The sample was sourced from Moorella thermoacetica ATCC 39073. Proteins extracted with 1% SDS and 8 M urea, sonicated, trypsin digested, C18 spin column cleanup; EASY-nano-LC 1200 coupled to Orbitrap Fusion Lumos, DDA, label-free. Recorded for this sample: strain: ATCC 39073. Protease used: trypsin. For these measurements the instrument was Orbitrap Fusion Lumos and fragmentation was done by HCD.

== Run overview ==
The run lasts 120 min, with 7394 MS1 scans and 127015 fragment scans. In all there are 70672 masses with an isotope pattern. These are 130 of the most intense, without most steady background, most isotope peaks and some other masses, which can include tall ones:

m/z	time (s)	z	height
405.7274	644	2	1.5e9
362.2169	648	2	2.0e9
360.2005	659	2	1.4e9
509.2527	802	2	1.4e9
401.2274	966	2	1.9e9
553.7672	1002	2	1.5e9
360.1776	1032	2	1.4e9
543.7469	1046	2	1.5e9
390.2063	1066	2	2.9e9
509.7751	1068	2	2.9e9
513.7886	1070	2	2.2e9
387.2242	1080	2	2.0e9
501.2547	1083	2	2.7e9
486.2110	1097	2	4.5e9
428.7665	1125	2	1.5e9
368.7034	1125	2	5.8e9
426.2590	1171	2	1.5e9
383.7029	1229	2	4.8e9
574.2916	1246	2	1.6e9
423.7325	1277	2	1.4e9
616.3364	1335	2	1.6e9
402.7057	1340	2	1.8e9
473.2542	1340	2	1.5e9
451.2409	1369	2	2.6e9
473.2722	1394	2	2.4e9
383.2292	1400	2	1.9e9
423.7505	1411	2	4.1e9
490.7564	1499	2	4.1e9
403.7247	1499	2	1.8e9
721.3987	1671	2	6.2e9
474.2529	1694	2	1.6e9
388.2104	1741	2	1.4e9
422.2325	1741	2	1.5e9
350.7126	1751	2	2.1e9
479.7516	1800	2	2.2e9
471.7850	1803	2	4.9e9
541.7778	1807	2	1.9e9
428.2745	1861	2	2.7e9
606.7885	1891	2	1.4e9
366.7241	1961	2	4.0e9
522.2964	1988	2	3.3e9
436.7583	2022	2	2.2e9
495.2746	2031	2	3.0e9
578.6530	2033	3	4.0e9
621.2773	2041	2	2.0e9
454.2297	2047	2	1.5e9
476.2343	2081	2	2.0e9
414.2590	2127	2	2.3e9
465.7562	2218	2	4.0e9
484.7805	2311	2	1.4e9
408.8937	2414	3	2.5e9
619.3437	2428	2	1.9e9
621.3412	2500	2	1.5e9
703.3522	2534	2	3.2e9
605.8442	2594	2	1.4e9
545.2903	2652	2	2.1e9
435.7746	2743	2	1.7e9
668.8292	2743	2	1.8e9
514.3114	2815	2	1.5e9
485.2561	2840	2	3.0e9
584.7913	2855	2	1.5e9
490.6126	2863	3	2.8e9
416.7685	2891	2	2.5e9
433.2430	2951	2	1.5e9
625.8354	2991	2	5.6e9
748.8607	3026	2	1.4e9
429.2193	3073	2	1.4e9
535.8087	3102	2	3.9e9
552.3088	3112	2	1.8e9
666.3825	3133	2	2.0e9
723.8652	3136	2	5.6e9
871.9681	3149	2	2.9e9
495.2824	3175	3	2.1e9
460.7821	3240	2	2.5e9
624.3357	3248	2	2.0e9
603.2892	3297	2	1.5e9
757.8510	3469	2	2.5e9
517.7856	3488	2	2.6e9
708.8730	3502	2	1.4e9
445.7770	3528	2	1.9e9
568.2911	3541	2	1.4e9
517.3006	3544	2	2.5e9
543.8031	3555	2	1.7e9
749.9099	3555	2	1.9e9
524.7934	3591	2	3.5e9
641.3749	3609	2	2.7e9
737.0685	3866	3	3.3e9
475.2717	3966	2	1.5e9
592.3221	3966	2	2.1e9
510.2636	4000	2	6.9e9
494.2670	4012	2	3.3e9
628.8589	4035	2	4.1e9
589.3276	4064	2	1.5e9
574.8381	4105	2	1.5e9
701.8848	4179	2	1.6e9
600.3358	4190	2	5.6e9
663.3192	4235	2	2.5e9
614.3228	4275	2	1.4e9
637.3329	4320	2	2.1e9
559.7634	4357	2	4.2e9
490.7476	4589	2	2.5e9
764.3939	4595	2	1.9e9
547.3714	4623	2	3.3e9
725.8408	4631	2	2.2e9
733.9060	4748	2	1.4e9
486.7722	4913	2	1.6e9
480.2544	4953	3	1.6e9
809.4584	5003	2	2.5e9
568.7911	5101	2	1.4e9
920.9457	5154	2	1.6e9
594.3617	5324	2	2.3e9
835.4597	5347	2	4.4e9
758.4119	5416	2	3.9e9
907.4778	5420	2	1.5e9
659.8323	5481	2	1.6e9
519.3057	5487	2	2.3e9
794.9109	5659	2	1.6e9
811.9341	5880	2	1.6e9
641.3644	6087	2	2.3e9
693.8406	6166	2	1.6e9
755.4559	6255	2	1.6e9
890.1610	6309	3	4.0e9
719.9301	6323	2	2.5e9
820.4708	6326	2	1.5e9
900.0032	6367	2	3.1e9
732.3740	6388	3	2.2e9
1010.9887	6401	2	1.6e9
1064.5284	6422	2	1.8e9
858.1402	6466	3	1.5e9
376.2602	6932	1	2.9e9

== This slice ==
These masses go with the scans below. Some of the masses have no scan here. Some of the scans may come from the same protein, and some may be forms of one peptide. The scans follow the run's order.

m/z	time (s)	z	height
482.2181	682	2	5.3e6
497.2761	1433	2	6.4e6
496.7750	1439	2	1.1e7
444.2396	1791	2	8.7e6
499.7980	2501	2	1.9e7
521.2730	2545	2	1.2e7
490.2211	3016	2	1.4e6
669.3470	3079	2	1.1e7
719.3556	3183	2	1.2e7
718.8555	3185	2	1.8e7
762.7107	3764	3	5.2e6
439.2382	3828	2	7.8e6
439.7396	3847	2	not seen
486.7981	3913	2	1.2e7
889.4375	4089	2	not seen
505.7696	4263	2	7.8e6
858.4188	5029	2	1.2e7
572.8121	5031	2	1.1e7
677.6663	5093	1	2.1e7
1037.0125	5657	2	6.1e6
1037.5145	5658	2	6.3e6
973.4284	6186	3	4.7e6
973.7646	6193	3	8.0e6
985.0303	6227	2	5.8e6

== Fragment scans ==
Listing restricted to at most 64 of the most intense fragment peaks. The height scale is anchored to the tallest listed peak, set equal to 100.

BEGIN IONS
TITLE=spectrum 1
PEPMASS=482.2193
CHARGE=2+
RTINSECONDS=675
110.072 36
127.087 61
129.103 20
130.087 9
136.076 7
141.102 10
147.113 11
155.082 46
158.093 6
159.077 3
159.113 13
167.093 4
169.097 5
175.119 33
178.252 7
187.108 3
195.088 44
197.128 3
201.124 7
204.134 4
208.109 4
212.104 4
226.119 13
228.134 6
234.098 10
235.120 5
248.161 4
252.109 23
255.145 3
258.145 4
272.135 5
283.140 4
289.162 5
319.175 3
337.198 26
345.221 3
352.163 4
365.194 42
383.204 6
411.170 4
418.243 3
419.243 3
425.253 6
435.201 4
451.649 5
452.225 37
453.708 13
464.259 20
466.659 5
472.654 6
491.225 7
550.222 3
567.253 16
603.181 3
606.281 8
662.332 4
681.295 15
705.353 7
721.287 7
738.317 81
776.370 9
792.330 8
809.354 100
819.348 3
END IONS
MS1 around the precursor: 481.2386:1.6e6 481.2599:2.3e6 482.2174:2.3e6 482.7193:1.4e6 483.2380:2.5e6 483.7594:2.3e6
Peptide: GPAGNDYNR 99%
Source protein: Copper amine oxidase-like protein (Moth_2073, Q2RGS1)
Fragment annotation: y1 175.119, y2 289.162, y3 452.225, y4 567.253, y5 681.295, y6 738.317, y7 809.354, y8^2+ 453.708, b2 155.082, b3 226.119, b4 283.140, y1-17 158.093, y2-17 272.135, y3-17 435.201, y4-17 550.222, y6-17 721.287, y7-17 792.330, b3-18 208.109, a2 127.087, a4 255.145, int PA-28 141.102, int PA 169.097, immonium Y 136.076

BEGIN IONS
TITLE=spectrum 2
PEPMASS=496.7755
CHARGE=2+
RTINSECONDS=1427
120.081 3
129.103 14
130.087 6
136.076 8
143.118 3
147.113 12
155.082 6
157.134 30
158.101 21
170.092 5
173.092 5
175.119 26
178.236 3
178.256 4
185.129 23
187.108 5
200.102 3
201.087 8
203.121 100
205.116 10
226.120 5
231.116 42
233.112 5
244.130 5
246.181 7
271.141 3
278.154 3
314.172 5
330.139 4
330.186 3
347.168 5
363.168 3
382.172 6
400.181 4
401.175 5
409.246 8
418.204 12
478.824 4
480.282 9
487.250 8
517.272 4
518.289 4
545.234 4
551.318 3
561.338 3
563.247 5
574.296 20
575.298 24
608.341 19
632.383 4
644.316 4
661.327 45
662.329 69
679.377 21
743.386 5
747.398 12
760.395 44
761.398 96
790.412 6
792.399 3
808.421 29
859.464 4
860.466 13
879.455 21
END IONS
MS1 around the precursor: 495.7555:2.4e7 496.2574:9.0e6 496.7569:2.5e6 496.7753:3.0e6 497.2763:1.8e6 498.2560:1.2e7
Peptide: LAEAGAAYVK 99%
Source protein: Copper amine oxidase-like protein (Moth_2073, Q2RGS1)
Fragment annotation: y1 147.113, y2 246.181, y3 409.246, y4 480.282, y5 551.318, y6 608.341, y7 679.377, y8 808.421, y9 879.455, b2 185.129, b3 314.172, y1-18 129.103, y1-17 130.087, y8-18 790.412, a2 157.134, int AGA 200.102, int AGAA 271.141, int GAAY 363.168, immonium Y 136.076
Probable co-eluting peptide: MVVSGVAGDR, 2+, precursor 495.76. Ions: y1 175.119, b2 231.116, b3 330.186, y3 347.168, y4 418.204, y5 517.272, y6 574.296, y7 661.327, y8 760.395, y9 859.464

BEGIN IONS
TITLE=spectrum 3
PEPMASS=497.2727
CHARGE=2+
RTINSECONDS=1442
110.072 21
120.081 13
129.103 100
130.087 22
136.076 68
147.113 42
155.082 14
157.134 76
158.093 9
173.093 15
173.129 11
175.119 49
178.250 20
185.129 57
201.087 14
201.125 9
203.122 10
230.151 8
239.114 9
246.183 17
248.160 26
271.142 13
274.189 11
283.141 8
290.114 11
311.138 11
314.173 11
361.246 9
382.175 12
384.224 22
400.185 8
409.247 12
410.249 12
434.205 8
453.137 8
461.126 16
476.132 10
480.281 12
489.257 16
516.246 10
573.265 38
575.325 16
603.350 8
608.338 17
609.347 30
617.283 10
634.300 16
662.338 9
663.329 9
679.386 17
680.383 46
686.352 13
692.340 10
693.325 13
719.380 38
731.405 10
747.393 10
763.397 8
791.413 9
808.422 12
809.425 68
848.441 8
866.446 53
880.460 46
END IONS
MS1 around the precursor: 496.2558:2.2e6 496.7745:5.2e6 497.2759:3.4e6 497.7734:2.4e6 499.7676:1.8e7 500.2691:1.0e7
Peptide: LAEAGAAYVK with an M+1 precursor 90%
Source protein: Copper amine oxidase-like protein (Moth_2073, Q2RGS1)
Fragment annotation: y1 147.113, y2 246.183, y3 409.247, y4 480.281, y6 608.338, y7 679.386, y8 808.422, b2 185.129, b3 314.173, y1-18 129.103, y1-17 130.087, y7-17 662.338, a2 157.134, int AGAA 271.142, immonium Y 136.076, y6 13C 609.347, y8 13C 809.425

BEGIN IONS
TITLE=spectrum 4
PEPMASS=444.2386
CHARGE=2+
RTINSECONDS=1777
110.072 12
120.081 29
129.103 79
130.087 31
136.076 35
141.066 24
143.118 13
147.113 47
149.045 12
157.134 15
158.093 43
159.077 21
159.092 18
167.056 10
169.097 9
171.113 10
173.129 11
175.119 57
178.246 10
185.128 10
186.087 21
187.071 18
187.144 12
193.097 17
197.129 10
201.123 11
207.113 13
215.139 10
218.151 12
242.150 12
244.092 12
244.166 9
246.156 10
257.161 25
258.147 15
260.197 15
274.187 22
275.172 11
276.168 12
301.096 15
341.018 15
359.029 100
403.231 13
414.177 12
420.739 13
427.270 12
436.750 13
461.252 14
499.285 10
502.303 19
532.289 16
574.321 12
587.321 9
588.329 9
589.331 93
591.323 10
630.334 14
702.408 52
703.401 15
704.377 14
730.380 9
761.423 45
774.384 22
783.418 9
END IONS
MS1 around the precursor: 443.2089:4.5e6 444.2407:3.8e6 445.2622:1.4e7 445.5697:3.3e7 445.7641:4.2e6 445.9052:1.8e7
Peptide: NAGLAWQK 90%
Source protein: Copper amine oxidase-like protein (Moth_2073, Q2RGS1)
Fragment annotation: y1 147.113, y2 275.172, y3 461.252, y4 532.289, b2 186.087, y1-18 129.103, y1-17 130.087, y2-18 257.161, y2-17 258.147, a2 158.093, immonium W 159.092

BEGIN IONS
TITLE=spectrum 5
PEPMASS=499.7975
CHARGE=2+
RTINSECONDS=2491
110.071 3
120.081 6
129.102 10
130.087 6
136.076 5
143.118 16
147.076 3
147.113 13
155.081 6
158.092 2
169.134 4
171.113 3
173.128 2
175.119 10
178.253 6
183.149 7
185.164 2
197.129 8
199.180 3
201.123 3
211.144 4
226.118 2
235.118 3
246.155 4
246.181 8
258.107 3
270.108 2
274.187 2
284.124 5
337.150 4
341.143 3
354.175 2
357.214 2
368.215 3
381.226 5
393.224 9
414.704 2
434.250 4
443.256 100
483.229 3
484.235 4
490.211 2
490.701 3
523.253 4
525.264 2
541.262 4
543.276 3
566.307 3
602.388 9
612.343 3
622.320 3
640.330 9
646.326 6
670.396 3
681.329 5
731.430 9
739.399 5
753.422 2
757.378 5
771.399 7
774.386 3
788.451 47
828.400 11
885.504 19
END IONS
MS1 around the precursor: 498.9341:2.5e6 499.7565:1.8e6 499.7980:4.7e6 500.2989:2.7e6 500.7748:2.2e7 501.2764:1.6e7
Peptide: LPGEGSLVVK 99%
Source protein: Copper amine oxidase-like protein (Moth_2073, Q2RGS1)
Fragment annotation: y1 147.113, y2 246.181, y6 602.388, y7 731.430, y8 788.451, y9 885.504, y9^2+ 443.256, b2 211.144, b6 541.262, b8 753.422, y1-18 129.102, y1-17 130.087, y7-18^2+ 357.214, y9-18^2+ 434.250, b6-18 523.253, a2 183.149, int PG 155.081, int SL-28 173.128, int SL 201.123, int PGE 284.124, int PGEG 341.143

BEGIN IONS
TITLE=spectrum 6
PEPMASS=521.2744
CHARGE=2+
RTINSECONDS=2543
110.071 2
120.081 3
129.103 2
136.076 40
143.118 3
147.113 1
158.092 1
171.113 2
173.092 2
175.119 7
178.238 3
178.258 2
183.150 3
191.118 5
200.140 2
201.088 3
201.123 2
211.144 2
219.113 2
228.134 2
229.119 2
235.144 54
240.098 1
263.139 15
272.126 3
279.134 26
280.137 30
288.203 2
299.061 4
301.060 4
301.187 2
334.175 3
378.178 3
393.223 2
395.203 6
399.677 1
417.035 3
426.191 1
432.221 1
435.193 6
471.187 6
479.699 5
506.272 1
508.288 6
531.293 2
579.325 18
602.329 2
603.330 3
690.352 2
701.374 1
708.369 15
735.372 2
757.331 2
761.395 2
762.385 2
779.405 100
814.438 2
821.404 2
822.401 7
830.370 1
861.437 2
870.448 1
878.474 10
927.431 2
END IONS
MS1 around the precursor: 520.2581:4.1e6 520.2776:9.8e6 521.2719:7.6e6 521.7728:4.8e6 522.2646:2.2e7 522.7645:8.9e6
Peptide: YVAEALGYR 99%
Source protein: Copper amine oxidase-like protein (Moth_2073, Q2RGS1)
Fragment annotation: y1 175.119, y3 395.203, y4 508.288, y5 579.325, y6 708.369, y7 779.405, y8 878.474, b2 263.139, b3 334.175, y1-17 158.092, y3-17 378.178, y6-18 690.352, y7-18 761.395, y7-17 762.385, a2 235.144, int VA-28 143.118, int VA 171.113, int AE-28 173.092, int AE 201.088, int AEA 272.126, immonium Y 136.076

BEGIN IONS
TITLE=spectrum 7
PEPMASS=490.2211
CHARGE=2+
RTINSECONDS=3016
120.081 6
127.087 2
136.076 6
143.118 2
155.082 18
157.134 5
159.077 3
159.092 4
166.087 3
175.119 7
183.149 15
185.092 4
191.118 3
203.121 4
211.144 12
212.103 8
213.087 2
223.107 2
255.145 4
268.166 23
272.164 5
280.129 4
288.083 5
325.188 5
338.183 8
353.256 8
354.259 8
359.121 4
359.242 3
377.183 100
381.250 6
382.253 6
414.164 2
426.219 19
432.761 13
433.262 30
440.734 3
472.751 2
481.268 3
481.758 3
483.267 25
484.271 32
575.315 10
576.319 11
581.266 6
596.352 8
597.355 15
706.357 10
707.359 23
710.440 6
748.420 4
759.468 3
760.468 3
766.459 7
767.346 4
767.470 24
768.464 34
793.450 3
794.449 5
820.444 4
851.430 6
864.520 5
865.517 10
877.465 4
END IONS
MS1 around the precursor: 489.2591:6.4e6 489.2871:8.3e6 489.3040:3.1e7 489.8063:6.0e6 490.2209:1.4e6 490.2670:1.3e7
Peptide: DPWQDYR 50%
Source protein: Copper amine oxidase-like protein (Moth_2073, Q2RGS1), if the peptide is right
Fragment annotation: y1 175.119, y2 338.183, y4 581.266, y5 767.346, b2 213.087, a2 185.092, immonium Y 136.076, immonium W 159.092

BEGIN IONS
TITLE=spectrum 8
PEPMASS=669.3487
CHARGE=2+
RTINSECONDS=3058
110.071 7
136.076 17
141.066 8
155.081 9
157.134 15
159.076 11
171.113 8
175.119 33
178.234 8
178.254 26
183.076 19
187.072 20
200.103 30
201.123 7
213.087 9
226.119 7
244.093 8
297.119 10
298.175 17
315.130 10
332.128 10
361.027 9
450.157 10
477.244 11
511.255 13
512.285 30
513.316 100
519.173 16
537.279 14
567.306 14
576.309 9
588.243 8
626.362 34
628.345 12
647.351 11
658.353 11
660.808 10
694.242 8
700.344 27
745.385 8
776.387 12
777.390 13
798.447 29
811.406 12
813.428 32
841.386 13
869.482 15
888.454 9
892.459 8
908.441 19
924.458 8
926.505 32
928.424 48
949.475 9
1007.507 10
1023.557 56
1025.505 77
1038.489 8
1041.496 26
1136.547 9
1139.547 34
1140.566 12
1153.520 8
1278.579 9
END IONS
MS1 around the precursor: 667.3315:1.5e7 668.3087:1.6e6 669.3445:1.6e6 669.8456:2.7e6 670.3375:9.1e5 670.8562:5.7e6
Peptide: ADQPGAGLDPLQR 90%
Source protein: Copper amine oxidase-like protein (Moth_2073, Q2RGS1)
Fragment annotation: y1 175.119, y4 513.316, y5 628.345, y7 798.447, y8 869.482, y9 926.505, y10 1023.557, y10^2+ 512.285, y11^2+ 576.309, b2 187.072, b3 315.130, y11-18^2+ 567.306, b3-18 297.119, a2 159.076, int PGA 226.119, int PGAGLD 511.255

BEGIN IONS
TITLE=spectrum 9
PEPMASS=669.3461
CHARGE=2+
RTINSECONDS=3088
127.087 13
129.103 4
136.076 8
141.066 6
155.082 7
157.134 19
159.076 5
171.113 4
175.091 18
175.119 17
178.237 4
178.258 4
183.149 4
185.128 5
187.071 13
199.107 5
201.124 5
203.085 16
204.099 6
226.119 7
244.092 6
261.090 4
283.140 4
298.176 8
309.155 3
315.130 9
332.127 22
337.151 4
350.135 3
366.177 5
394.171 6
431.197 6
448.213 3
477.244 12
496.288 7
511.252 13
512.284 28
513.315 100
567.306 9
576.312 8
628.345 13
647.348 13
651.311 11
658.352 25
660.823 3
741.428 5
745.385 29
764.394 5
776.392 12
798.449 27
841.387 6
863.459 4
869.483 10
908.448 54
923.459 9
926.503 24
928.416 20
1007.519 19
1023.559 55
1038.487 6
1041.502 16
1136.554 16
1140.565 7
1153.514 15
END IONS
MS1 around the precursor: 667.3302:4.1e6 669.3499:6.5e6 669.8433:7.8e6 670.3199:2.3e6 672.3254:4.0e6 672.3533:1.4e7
The same precursor as scan 8 and at about the same time. Shared peaks include scan 8's y4, y5, y7, y8, y9, y10, y10^2+ and y11^2+.
Peptide: ADQPGAGLDPLQR 99%
Source protein: Copper amine oxidase-like protein (Moth_2073, Q2RGS1)
Fragment annotation: y1 175.119, y4 513.315, y5 628.345, y6 741.428, y7 798.449, y8 869.483, y9 926.503, y10 1023.559, y10^2+ 512.284, y11^2+ 576.312, b2 187.071, b3 315.130, y4-17 496.288, y11-18^2+ 567.306, b4-18 394.171, a2 159.076, int PG-28 127.087, int PG 155.082, int GL 171.113, int QP 226.119, int DQ 244.092, int QPG 283.140, int PGAGLD 511.252

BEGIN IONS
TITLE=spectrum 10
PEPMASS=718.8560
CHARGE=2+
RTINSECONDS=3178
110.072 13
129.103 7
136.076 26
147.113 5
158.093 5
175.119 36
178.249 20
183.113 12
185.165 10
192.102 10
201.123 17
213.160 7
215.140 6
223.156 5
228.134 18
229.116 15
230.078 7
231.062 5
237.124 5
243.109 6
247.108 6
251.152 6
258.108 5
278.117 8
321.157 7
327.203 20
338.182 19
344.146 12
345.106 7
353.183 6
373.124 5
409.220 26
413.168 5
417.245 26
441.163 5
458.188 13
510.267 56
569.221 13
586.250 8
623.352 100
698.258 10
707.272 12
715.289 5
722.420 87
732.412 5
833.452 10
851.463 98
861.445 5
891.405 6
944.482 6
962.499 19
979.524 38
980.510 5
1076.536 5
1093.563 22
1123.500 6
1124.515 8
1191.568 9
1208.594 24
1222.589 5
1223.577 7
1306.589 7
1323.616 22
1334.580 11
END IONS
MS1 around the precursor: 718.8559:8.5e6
Peptide: LDDNQEVLTAYR 99%
Source protein: Copper amine oxidase-like protein (Moth_2073, Q2RGS1)
Fragment annotation: y1 175.119, y2 338.182, y3 409.220, y4 510.267, y5 623.352, y6 722.420, y7 851.463, y8 979.524, y9 1093.563, y10 1208.594, y11 1323.616, b2 229.116, b3 344.146, b4 458.188, b5 586.250, b6 715.289, y1-17 158.093, y2-17 321.157, y7-18 833.452, y8-17 962.499, y9-17 1076.536, y10-17 1191.568, y11-17 1306.589, b4-17 441.163, b5-17 569.221, b6-17 698.258, a2 201.123, int VL-28 185.165, int VL 213.160, int LT 215.140, int DN 230.078, int DD 231.062, int NQ 243.109, int QE 258.108, int DDN 345.106, immonium Y 136.076

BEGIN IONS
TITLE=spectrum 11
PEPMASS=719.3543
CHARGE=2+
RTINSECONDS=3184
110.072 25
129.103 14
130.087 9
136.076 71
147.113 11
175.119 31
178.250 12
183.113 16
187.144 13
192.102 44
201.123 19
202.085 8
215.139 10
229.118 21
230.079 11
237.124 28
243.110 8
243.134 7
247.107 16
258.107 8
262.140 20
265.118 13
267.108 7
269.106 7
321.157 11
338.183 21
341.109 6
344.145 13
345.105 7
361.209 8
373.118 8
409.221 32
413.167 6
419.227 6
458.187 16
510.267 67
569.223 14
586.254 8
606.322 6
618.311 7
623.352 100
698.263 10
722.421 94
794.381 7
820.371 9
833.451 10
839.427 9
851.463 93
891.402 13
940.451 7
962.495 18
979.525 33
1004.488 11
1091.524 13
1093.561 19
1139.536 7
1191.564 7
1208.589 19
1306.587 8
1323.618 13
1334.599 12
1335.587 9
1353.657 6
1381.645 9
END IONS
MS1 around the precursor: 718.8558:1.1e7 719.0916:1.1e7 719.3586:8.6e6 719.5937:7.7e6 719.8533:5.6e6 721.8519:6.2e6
Peptide: LDDNQEVLTAYR with an M+1 precursor 99%
Source protein: Copper amine oxidase-like protein (Moth_2073, Q2RGS1)
Fragment annotation: y1 175.119, y2 338.183, y3 409.221, y4 510.267, y5 623.352, y6 722.421, y7 851.463, y8 979.525, y9 1093.561, y10 1208.589, y11 1323.618, b2 229.118, b3 344.145, b4 458.187, y2-17 321.157, y5-17 606.322, y7-18 833.451, y8-17 962.495, y10-17 1191.564, y11-17 1306.587, b5-17 569.223, b6-17 698.263, a2 201.123, int LT-28 187.144, int LT 215.139, int DN 230.079, int NQ 243.110, int QE 258.107, int DDN 345.105, immonium Y 136.076

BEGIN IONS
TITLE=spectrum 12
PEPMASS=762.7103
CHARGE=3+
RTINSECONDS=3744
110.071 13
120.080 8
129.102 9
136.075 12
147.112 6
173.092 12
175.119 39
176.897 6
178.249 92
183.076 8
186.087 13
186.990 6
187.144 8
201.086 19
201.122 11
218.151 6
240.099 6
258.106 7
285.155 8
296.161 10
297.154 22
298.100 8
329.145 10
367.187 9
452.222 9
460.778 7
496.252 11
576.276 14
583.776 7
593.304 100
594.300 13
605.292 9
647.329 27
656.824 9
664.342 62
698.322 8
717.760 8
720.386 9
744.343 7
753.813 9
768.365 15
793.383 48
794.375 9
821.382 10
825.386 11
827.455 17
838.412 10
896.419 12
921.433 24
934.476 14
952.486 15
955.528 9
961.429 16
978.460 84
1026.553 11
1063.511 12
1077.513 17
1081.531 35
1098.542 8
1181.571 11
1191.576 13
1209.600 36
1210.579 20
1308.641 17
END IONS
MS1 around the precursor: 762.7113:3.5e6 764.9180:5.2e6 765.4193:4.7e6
Peptide: EAIAGPHYLEQVGQEAPGTYR 99%
Source protein: Copper amine oxidase-like protein (Moth_2073, Q2RGS1)
Fragment annotation: y1 175.119, y4 496.252, y5 593.304, y5^2+ 297.154, y6 664.342, y7 793.383, y8 921.433, y9 978.460, y10 1077.513, b2 201.086, b9 952.486, b10 1081.531, b11 1209.600, b11^2+ 605.292, b12 1308.641, y5-17 576.276, y8-18^2+ 452.222, y9-17 961.429, y11-18^2+ 594.300, b2-18 183.076, b3-18 296.161, b8-18 821.382, b9-18 934.476, b10-18 1063.511, b11-18 1191.576, b16-18^2+ 838.412, a2 173.092, int GQ 186.087, int EQ-18 240.099, int EQ 258.106, int QVG 285.155, int QEA 329.145, int PHYLEQ 768.365, immonium H 110.071, immonium Y 136.075

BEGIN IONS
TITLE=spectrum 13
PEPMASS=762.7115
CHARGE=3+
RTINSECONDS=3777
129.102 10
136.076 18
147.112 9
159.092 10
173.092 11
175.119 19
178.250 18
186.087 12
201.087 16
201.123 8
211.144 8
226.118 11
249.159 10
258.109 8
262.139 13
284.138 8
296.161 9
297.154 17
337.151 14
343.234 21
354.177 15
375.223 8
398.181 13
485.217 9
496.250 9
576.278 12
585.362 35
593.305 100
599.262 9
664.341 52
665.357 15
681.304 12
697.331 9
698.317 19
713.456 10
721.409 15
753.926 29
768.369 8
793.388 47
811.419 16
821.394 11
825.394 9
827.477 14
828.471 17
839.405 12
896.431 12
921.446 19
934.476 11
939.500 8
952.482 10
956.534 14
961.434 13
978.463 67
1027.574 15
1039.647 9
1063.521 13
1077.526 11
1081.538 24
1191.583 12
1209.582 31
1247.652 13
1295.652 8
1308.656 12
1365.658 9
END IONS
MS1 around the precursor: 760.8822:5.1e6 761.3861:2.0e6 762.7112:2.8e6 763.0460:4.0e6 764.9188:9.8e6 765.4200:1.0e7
The same precursor as scan 12. Recurring here: that scan's y4, y5, y5^2+, y6, y7, y8, y9 and y10.
Peptide: EAIAGPHYLEQVGQEAPGTYR 99%
Source protein: Copper amine oxidase-like protein (Moth_2073, Q2RGS1)
Fragment annotation: y1 175.119, y4 496.250, y5 593.305, y5^2+ 297.154, y6 664.341, y7 793.388, y8 921.446, y9 978.463, y10 1077.526, b2 201.087, b8 839.405, b9 952.482, b10 1081.538, b11 1209.582, b12 1308.656, b13 1365.658, y5-17 576.278, y9-17 961.434, b3-18 296.161, b8-18 821.394, b9-18 934.476, b10-18 1063.521, b11-18 1191.583, a2 173.092, int GQ 186.087, int AGP 226.118, int EQ 258.109, int PHY 398.181, int PHYLEQ 768.369, immonium Y 136.076

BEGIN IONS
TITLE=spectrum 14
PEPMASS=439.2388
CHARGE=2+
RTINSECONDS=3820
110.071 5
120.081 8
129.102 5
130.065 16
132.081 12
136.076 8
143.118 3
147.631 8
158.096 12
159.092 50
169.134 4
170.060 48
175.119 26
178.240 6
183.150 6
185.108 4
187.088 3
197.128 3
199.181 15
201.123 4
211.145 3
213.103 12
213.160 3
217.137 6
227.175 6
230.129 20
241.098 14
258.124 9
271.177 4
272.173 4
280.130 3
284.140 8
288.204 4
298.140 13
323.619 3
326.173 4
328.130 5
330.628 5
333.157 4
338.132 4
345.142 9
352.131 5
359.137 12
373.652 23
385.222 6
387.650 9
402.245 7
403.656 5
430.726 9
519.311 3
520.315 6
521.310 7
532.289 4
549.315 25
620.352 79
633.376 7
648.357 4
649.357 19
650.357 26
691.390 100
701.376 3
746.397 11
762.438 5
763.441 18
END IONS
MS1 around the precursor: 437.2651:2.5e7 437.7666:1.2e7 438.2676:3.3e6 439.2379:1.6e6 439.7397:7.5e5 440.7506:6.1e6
Peptide: WAAFNIR 99%
Source protein: Copper amine oxidase-like protein (Moth_2073, Q2RGS1)
Fragment annotation: y1 175.119, y2 288.204, y3 402.245, y4 549.315, y5 620.352, y6 691.390, b2 258.124, y2-17 271.177, y3-17 385.222, y4-17 532.289, a2 230.129, prec-17^2+ 430.726, int AFN 333.157, immonium F 120.081, immonium W 159.092

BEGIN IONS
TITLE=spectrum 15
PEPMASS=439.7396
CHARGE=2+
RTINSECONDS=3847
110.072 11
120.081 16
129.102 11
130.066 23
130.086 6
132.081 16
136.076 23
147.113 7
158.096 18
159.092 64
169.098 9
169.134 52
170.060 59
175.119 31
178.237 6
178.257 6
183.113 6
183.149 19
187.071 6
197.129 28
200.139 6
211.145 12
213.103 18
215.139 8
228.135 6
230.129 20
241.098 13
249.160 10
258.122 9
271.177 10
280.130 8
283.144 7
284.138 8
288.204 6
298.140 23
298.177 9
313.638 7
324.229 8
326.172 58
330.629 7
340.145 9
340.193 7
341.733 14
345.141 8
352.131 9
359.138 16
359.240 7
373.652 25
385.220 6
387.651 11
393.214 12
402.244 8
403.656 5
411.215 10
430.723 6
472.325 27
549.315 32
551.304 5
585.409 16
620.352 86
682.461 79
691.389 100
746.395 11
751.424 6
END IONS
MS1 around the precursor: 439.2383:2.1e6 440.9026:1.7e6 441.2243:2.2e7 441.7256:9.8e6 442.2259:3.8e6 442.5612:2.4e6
Peptide: WAAFNIR with an M+1 precursor 99%
Source protein: Copper amine oxidase-like protein (Moth_2073, Q2RGS1)
Fragment annotation: y1 175.119, y2 288.204, y3 402.244, y4 549.315, y5 620.352, y6 691.389, b2 258.122, y2-17 271.177, y3-17 385.220, a2 230.129, prec-17^2+ 430.723, immonium F 120.081, immonium W 159.092

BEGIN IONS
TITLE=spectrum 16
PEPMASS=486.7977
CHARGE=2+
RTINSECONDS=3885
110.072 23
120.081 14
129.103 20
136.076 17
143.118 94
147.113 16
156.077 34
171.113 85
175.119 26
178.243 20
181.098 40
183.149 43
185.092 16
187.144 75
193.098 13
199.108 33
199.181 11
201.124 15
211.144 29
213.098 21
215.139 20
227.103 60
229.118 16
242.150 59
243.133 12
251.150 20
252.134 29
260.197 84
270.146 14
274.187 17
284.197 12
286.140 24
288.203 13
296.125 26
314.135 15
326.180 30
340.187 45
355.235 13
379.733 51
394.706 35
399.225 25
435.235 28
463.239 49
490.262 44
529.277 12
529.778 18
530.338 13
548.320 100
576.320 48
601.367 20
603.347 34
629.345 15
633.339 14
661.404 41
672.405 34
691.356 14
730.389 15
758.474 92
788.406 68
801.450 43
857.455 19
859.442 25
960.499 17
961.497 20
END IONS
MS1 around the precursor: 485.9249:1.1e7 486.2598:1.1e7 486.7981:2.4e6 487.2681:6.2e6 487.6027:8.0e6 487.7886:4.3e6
Peptide: TLPLLYPR 95%
Source protein: Copper amine oxidase-like protein (Moth_2073, Q2RGS1)
Fragment annotation: y1 175.119, y3 435.235, y4 548.320, y5 661.404, y6^2+ 379.733, b2 215.139, a2 187.144, a3 284.197, immonium Y 136.076
Probable co-eluting peptide: FRPVEEVISEVR, 3+, precursor 487.27. Ions: y2 274.187, y4 490.262, y5 603.347, b5 629.345, b7 857.455, y8 960.499

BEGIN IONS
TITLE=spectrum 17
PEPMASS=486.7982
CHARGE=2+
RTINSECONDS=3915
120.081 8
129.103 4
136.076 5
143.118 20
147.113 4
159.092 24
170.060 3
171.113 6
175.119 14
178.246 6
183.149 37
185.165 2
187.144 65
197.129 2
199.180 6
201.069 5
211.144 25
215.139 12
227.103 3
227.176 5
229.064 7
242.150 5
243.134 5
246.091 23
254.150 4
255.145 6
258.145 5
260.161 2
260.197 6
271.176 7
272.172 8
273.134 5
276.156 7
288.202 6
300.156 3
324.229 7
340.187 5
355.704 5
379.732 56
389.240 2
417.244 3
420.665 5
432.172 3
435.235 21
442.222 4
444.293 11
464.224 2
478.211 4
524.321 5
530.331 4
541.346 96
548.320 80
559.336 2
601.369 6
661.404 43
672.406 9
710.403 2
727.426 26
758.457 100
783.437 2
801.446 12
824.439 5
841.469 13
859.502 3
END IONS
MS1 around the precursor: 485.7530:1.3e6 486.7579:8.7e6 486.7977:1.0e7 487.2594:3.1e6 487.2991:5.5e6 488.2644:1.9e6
The same precursor as scan 16. Recurring here: scan 16's b2, y1, y3, y4, y5 and y6^2+.
Peptide: TLPLLYPR 99%
Source protein: Copper amine oxidase-like protein (Moth_2073, Q2RGS1)
Fragment annotation: y1 175.119, y2 272.172, y3 435.235, y4 548.320, y5 661.404, y6 758.457, y6^2+ 379.732, b2 215.139, y2-17 255.145, b2-18 197.129, a2 187.144, int LP-28 183.149, int LL-28 199.180, int LP 211.144, int LL 227.176, int LPL 324.229, immonium Y 136.076
Probable co-eluting peptide: MNWPGVIR, 2+, precursor 486.76. Ions: b2 246.091, y2 288.202, b3 432.172, y4 444.293, y5 541.346, y6 727.426, y7 841.469

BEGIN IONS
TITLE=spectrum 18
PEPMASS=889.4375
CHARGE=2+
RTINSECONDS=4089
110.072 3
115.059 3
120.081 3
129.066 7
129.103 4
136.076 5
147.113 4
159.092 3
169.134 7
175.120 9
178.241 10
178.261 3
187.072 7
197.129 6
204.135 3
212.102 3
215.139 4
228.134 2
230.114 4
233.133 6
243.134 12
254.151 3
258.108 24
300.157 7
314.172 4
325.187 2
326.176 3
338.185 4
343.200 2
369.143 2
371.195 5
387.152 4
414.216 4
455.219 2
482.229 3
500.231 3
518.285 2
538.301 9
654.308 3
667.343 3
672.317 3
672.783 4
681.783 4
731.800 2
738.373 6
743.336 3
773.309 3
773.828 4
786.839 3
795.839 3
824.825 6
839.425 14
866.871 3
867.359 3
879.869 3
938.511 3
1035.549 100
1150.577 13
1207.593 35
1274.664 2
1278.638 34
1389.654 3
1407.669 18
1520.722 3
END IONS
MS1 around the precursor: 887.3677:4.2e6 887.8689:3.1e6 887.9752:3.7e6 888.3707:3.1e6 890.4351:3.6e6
Peptide: AGELEAGDPVTAESLYR 99%
Source protein: Copper amine oxidase-like protein (Moth_2073, Q2RGS1)
Fragment annotation: y1 175.120, y2 338.185, y4 538.301, y5 667.343, y6 738.373, y7 839.425, y8 938.511, y9 1035.549, y9^2+ 518.285, y10 1150.577, y11 1207.593, y12 1278.638, y13 1407.669, b2 129.066, b3 258.108, b4 371.195, b5 500.231, y13-18 1389.654, b5-18 482.229, a3 230.114, a4 343.200, int PV-28 169.134, int GE 187.072, int PV 197.129, int EL-28 215.139, int EL 243.134, int GEL 300.157, int LEA 314.172, immonium Y 136.076

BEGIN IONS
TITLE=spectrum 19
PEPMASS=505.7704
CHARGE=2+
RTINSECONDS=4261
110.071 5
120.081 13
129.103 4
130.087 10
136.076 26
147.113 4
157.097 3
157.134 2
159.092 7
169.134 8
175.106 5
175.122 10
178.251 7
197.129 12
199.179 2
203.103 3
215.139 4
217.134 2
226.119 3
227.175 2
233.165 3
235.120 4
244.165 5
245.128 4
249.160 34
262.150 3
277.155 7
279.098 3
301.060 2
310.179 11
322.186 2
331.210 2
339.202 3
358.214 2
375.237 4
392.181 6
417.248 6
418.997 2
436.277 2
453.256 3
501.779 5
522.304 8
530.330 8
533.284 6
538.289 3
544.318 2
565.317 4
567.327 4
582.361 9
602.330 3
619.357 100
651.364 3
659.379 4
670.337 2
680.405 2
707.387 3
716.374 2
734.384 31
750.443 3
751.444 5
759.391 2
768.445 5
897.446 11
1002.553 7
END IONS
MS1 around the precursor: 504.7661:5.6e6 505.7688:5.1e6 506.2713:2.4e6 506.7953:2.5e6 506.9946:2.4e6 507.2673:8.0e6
Peptide: LYDPFISR 99%
Source protein: Copper amine oxidase-like protein (Moth_2073, Q2RGS1)
Fragment annotation: y1 175.122, y2 262.150, y3 375.237, y4 522.304, y5 619.357, y5^2+ 310.179, y6 734.384, y7 897.446, b2 277.155, b3 392.181, y2-17 245.128, y5-17 602.330, y6-18 716.374, a2 249.160, int YD 279.098, int PFI 358.214, immonium F 120.081, immonium Y 136.076

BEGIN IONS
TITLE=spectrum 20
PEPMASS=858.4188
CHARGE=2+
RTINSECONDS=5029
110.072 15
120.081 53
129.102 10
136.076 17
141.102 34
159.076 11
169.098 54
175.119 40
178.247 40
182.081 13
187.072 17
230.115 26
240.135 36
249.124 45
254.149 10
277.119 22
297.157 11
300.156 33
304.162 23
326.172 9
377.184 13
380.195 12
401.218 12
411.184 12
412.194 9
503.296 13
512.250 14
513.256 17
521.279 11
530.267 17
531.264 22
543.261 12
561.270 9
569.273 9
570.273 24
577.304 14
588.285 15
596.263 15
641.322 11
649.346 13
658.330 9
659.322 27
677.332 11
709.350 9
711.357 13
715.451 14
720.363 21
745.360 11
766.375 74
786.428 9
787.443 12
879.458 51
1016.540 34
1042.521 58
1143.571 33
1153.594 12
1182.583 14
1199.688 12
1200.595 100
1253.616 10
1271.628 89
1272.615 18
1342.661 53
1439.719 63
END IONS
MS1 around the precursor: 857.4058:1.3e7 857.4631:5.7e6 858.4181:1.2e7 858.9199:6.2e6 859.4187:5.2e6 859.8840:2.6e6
Peptide: FEPAAGTYLGLYEER 99%
Source protein: Copper amine oxidase-like protein (Moth_2073, Q2RGS1)
Fragment annotation: y1 175.119, y2 304.162, y4 596.263, y5 709.350, y6 766.375, y7 879.458, y8 1042.521, y9 1143.571, y10 1200.595, y11 1271.628, y12 1342.661, y13 1439.719, y13^2+ 720.363, b2 277.119, y8-17^2+ 513.256, y10-18 1182.583, y11-18 1253.616, y13-18^2+ 711.357, a2 249.124, int PA-28 141.102, int GT 159.076, int PA 169.098, int AGT 230.115, int PAA 240.135, int PAAG 297.157, int PAAGTY 561.270, immonium F 120.081, immonium Y 136.076

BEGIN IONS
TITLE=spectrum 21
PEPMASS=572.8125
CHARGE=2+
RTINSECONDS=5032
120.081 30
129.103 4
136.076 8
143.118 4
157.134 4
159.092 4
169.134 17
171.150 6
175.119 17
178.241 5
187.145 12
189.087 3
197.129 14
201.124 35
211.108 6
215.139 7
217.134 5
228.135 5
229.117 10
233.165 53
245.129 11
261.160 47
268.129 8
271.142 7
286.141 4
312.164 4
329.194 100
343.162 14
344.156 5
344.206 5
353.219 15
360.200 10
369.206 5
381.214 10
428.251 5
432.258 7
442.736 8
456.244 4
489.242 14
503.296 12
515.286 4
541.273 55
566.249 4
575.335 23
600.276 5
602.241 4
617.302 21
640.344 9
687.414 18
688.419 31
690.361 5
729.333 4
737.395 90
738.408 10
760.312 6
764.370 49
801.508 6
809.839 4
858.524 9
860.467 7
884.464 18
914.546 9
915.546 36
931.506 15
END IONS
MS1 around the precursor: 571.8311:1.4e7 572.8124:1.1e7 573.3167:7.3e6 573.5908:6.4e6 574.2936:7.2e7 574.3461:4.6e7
Peptide: LFFPVPDPGR 99%
Source protein: Copper amine oxidase-like protein (Moth_2073, Q2RGS1)
Fragment annotation: y1 175.119, y3 329.194, y5 541.273, y5^2+ 271.142, y6 640.344, y7 737.395, y7^2+ 369.206, y8 884.464, y8^2+ 442.736, b2 261.160, y3-17 312.164, y7-18^2+ 360.200, a2 233.165, int PV-28 169.134, int PV 197.129, int FP-28 217.134, int FP 245.129, immonium F 120.081

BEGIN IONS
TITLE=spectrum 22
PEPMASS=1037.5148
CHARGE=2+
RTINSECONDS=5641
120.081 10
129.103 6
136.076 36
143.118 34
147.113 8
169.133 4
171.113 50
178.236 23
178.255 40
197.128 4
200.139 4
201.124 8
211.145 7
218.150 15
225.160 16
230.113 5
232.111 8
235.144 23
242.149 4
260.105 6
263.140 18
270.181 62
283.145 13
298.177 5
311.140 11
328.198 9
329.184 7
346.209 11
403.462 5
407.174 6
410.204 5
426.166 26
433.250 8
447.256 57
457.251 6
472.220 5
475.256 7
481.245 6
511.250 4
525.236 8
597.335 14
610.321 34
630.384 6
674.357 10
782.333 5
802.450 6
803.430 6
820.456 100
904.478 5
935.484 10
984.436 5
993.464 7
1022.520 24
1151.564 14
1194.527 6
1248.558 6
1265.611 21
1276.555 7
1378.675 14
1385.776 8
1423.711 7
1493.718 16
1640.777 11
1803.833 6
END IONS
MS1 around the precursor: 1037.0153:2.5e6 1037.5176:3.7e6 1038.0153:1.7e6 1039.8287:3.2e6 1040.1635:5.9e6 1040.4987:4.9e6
Peptide: AVVYFDLNESDPLYTQAK with an M+1 precursor 99%
Source protein: Copper amine oxidase-like protein (Moth_2073, Q2RGS1)
Fragment annotation: y1 147.113, y2 218.150, y3 346.209, y4 447.256, y5 610.321, y7 820.456, y8 935.484, y9 1022.520, y10 1151.564, y11 1265.611, y12 1378.675, y13 1493.718, y14 1640.777, y15 1803.833, b2 171.113, b3 270.181, b4 433.250, y1-18 129.103, y2-18 200.139, y2-17 201.124, y3-18 328.198, y3-17 329.184, y7-18 802.450, y7-17 803.430, a2 143.118, int PL 211.145, int TQ 230.113, int VY-28 235.144, int VY 263.140, int YF-28 283.145, int YF 311.140, int YFD 426.166, int PLYT 475.256, int VYFD 525.236, int PLYTQA 674.357, immonium F 120.081, immonium Y 136.076

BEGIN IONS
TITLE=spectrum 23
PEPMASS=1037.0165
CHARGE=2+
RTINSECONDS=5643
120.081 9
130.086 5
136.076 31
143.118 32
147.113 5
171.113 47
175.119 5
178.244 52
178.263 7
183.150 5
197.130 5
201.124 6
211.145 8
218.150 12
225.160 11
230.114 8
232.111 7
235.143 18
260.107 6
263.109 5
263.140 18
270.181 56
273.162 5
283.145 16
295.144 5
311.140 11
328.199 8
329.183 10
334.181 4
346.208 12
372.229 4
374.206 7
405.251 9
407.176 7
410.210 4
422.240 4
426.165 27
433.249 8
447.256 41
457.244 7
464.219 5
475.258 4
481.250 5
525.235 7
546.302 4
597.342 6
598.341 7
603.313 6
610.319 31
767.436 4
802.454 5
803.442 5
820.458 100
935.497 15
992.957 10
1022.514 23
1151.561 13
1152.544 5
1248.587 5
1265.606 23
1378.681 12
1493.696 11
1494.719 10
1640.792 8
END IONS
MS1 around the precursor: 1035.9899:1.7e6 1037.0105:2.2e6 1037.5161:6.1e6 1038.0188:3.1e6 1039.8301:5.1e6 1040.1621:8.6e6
Peptide: AVVYFDLNESDPLYTQAK 99%
Source protein: Copper amine oxidase-like protein (Moth_2073, Q2RGS1)
Fragment annotation: y1 147.113, y2 218.150, y3 346.208, y4 447.256, y5 610.319, y7 820.458, y9 1022.514, y10 1151.561, y11 1265.606, y12 1378.681, y13 1493.696, y14 1640.792, b2 171.113, b3 270.181, b4 433.249, y1-17 130.086, y2-17 201.124, y3-18 328.199, y3-17 329.183, y7-18 802.454, y11-17 1248.587, a2 143.118, a4 405.251, int PL-28 183.150, int PL 211.145, int TQ 230.114, int VY-28 235.143, int VY 263.140, int YF-28 283.145, int YF 311.140, int PLY 374.206, int VYF 410.210, int YFD 426.165, int PLYT 475.258, int VYFD 525.235, int PLYTQ 603.313, immonium F 120.081, immonium Y 136.076

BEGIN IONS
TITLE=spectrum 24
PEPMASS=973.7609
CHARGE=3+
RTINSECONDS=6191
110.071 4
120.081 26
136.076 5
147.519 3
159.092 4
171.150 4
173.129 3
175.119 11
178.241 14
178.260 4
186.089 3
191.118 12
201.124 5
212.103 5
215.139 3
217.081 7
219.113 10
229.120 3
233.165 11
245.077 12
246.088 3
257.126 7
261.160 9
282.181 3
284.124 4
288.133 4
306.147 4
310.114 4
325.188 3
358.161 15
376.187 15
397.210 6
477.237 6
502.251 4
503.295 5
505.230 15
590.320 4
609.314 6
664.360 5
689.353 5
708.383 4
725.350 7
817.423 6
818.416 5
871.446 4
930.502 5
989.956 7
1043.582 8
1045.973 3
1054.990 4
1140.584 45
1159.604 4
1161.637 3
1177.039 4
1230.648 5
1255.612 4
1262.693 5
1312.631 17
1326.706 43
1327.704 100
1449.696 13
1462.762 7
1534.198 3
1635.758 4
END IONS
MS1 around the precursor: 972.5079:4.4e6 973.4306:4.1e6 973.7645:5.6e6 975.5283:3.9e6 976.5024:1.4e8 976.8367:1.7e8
Peptide: FASEMNMEGTNAWHGDPATYVTWFR with an M+1 precursor 98%
Source protein: Copper amine oxidase-like protein (Moth_2073, Q2RGS1)
Fragment annotation: y1 175.119, y4 609.314, y5 708.383, y6 871.446, y9 1140.584, y10 1255.612, y11 1312.631, y12 1449.696, y12^2+ 725.350, y13 1635.758, y17^2+ 989.956, b2 219.113, b3 306.147, y18-17^2+ 1045.973, b3-18 288.133, a2 191.118, int DPA 284.124, int HGD 310.114, immonium H 110.071, immonium F 120.081, immonium Y 136.076, immonium W 159.092

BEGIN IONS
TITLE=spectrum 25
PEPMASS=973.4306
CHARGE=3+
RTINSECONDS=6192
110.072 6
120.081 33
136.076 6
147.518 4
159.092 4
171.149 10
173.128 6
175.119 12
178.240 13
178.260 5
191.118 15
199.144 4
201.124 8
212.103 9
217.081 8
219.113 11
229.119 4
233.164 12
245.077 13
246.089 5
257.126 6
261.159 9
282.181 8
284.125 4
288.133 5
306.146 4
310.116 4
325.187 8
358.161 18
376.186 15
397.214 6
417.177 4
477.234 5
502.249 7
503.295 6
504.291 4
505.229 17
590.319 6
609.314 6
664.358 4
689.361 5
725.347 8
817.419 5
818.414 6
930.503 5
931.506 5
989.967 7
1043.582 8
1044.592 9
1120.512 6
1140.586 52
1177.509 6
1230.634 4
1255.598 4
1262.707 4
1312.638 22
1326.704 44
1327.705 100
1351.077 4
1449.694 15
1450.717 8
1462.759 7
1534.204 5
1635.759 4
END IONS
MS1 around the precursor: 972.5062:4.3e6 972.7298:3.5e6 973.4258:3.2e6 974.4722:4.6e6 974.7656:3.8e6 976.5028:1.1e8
Peptide: FASEMNMEGTNAWHGDPATYVTWFR 90%
Source protein: Copper amine oxidase-like protein (Moth_2073, Q2RGS1)
Fragment annotation: y1 175.119, y4 609.314, y9 1140.586, y10 1255.598, y11 1312.638, y12 1449.694, y12^2+ 725.347, y13 1635.759, y17^2+ 989.967, b2 219.113, b3 306.146, b3-18 288.133, b4-18 417.177, a2 191.118, int DPA 284.125, int HGD 310.116, immonium H 110.072, immonium F 120.081, immonium Y 136.076, immonium W 159.092
Probable co-eluting peptide: FLDEIPADLIQGEGTGLR, 2+, precursor 972.51. Ions: b2 261.159, b3 376.186, y5 503.295, b4 505.229, y7 689.361, y8 817.419, y9 930.503, y10 1043.582, y13 1326.704

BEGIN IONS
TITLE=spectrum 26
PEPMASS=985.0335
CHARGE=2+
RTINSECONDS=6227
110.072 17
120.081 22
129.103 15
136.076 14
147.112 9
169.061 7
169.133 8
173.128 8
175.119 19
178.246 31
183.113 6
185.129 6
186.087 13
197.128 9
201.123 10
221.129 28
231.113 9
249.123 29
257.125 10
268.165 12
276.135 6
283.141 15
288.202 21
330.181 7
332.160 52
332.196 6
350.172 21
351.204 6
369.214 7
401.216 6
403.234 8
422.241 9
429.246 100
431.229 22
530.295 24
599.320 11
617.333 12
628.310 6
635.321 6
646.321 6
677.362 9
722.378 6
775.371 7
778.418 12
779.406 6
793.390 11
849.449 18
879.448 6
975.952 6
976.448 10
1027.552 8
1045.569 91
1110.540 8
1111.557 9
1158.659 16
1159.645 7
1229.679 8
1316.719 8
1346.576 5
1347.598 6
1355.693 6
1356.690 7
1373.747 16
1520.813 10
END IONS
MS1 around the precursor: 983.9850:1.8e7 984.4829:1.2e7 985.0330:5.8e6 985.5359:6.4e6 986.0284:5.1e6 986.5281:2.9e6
Peptide: TFTVFGSAIPVATFTPGQK 90%
Source protein: Copper amine oxidase-like protein (Moth_2073, Q2RGS1)
Fragment annotation: y1 147.112, y3 332.196, y4 429.246, y5 530.295, y6 677.362, y7 778.418, y8 849.449, y10 1045.569, y11 1158.659, y12 1229.679, y13 1316.719, y14 1373.747, y15 1520.813, b2 249.123, b3 350.172, y1-18 129.103, y10-18 1027.552, b2-18 231.113, b3-18 332.160, b4-18 431.229, b6-18 635.321, b8-18 793.390, a2 221.129, int PV-28 169.133, int TV-28 173.128, int TV-18 183.113, int AI 185.129, int GQ 186.087, int PV 197.128, int TV 201.123, int PVA 268.165, int PGQ 283.141, int SAIP 369.214, int PVATFT 617.333, immonium F 120.081

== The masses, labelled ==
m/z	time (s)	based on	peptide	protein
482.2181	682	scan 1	GPAGNDYNR	Copper amine oxidase-like protein (Q2RGS1)
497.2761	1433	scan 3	LAEAGAAYVK with an M+1 precursor	Copper amine oxidase-like protein (Q2RGS1)
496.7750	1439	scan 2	LAEAGAAYVK	Copper amine oxidase-like protein (Q2RGS1)
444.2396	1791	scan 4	NAGLAWQK	Copper amine oxidase-like protein (Q2RGS1)
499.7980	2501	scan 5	LPGEGSLVVK	Copper amine oxidase-like protein (Q2RGS1)
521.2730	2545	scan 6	YVAEALGYR	Copper amine oxidase-like protein (Q2RGS1)
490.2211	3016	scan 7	DPWQDYR (uncertain)	Copper amine oxidase-like protein (Q2RGS1), if the peptide is right
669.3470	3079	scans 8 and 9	ADQPGAGLDPLQR	Copper amine oxidase-like protein (Q2RGS1)
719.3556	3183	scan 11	LDDNQEVLTAYR with an M+1 precursor	Copper amine oxidase-like protein (Q2RGS1)
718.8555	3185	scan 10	LDDNQEVLTAYR	Copper amine oxidase-like protein (Q2RGS1)
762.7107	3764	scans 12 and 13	EAIAGPHYLEQVGQEAPGTYR	Copper amine oxidase-like protein (Q2RGS1)
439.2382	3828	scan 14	WAAFNIR	Copper amine oxidase-like protein (Q2RGS1)
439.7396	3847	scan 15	WAAFNIR with an M+1 precursor	Copper amine oxidase-like protein (Q2RGS1)
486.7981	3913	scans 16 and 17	TLPLLYPR	Copper amine oxidase-like protein (Q2RGS1)
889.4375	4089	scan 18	AGELEAGDPVTAESLYR	Copper amine oxidase-like protein (Q2RGS1)
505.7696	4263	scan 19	LYDPFISR	Copper amine oxidase-like protein (Q2RGS1)
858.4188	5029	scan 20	FEPAAGTYLGLYEER	Copper amine oxidase-like protein (Q2RGS1)
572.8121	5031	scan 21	LFFPVPDPGR	Copper amine oxidase-like protein (Q2RGS1)
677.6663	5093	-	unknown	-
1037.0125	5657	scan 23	AVVYFDLNESDPLYTQAK	Copper amine oxidase-like protein (Q2RGS1)
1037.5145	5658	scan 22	AVVYFDLNESDPLYTQAK with an M+1 precursor	Copper amine oxidase-like protein (Q2RGS1)
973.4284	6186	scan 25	FASEMNMEGTNAWHGDPATYVTWFR	Copper amine oxidase-like protein (Q2RGS1)
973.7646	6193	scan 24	FASEMNMEGTNAWHGDPATYVTWFR with an M+1 precursor	Copper amine oxidase-like protein (Q2RGS1)
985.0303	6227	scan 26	TFTVFGSAIPVATFTPGQK	Copper amine oxidase-like protein (Q2RGS1)

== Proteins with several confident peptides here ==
- Scans 1, 2, 3, 4, 5, 6, 8, 9, 10, 11, 12, 13, 14, 15, 16, 17, 18, 19, 20, 21, 22, 23, 24, 25 and 26: 17 peptides of Copper amine oxidase-like protein (Moth_2073, Q2RGS1). These scans cover residues 32-48, 62-69, 80-89, 119-128, 134-157, 235-259, 318-330, 366-372, 377-384, 387-404, 410-442, 462-469, 496-505, 518-536 and 629-637 of its 652 residues. Scan 7 may belong here too.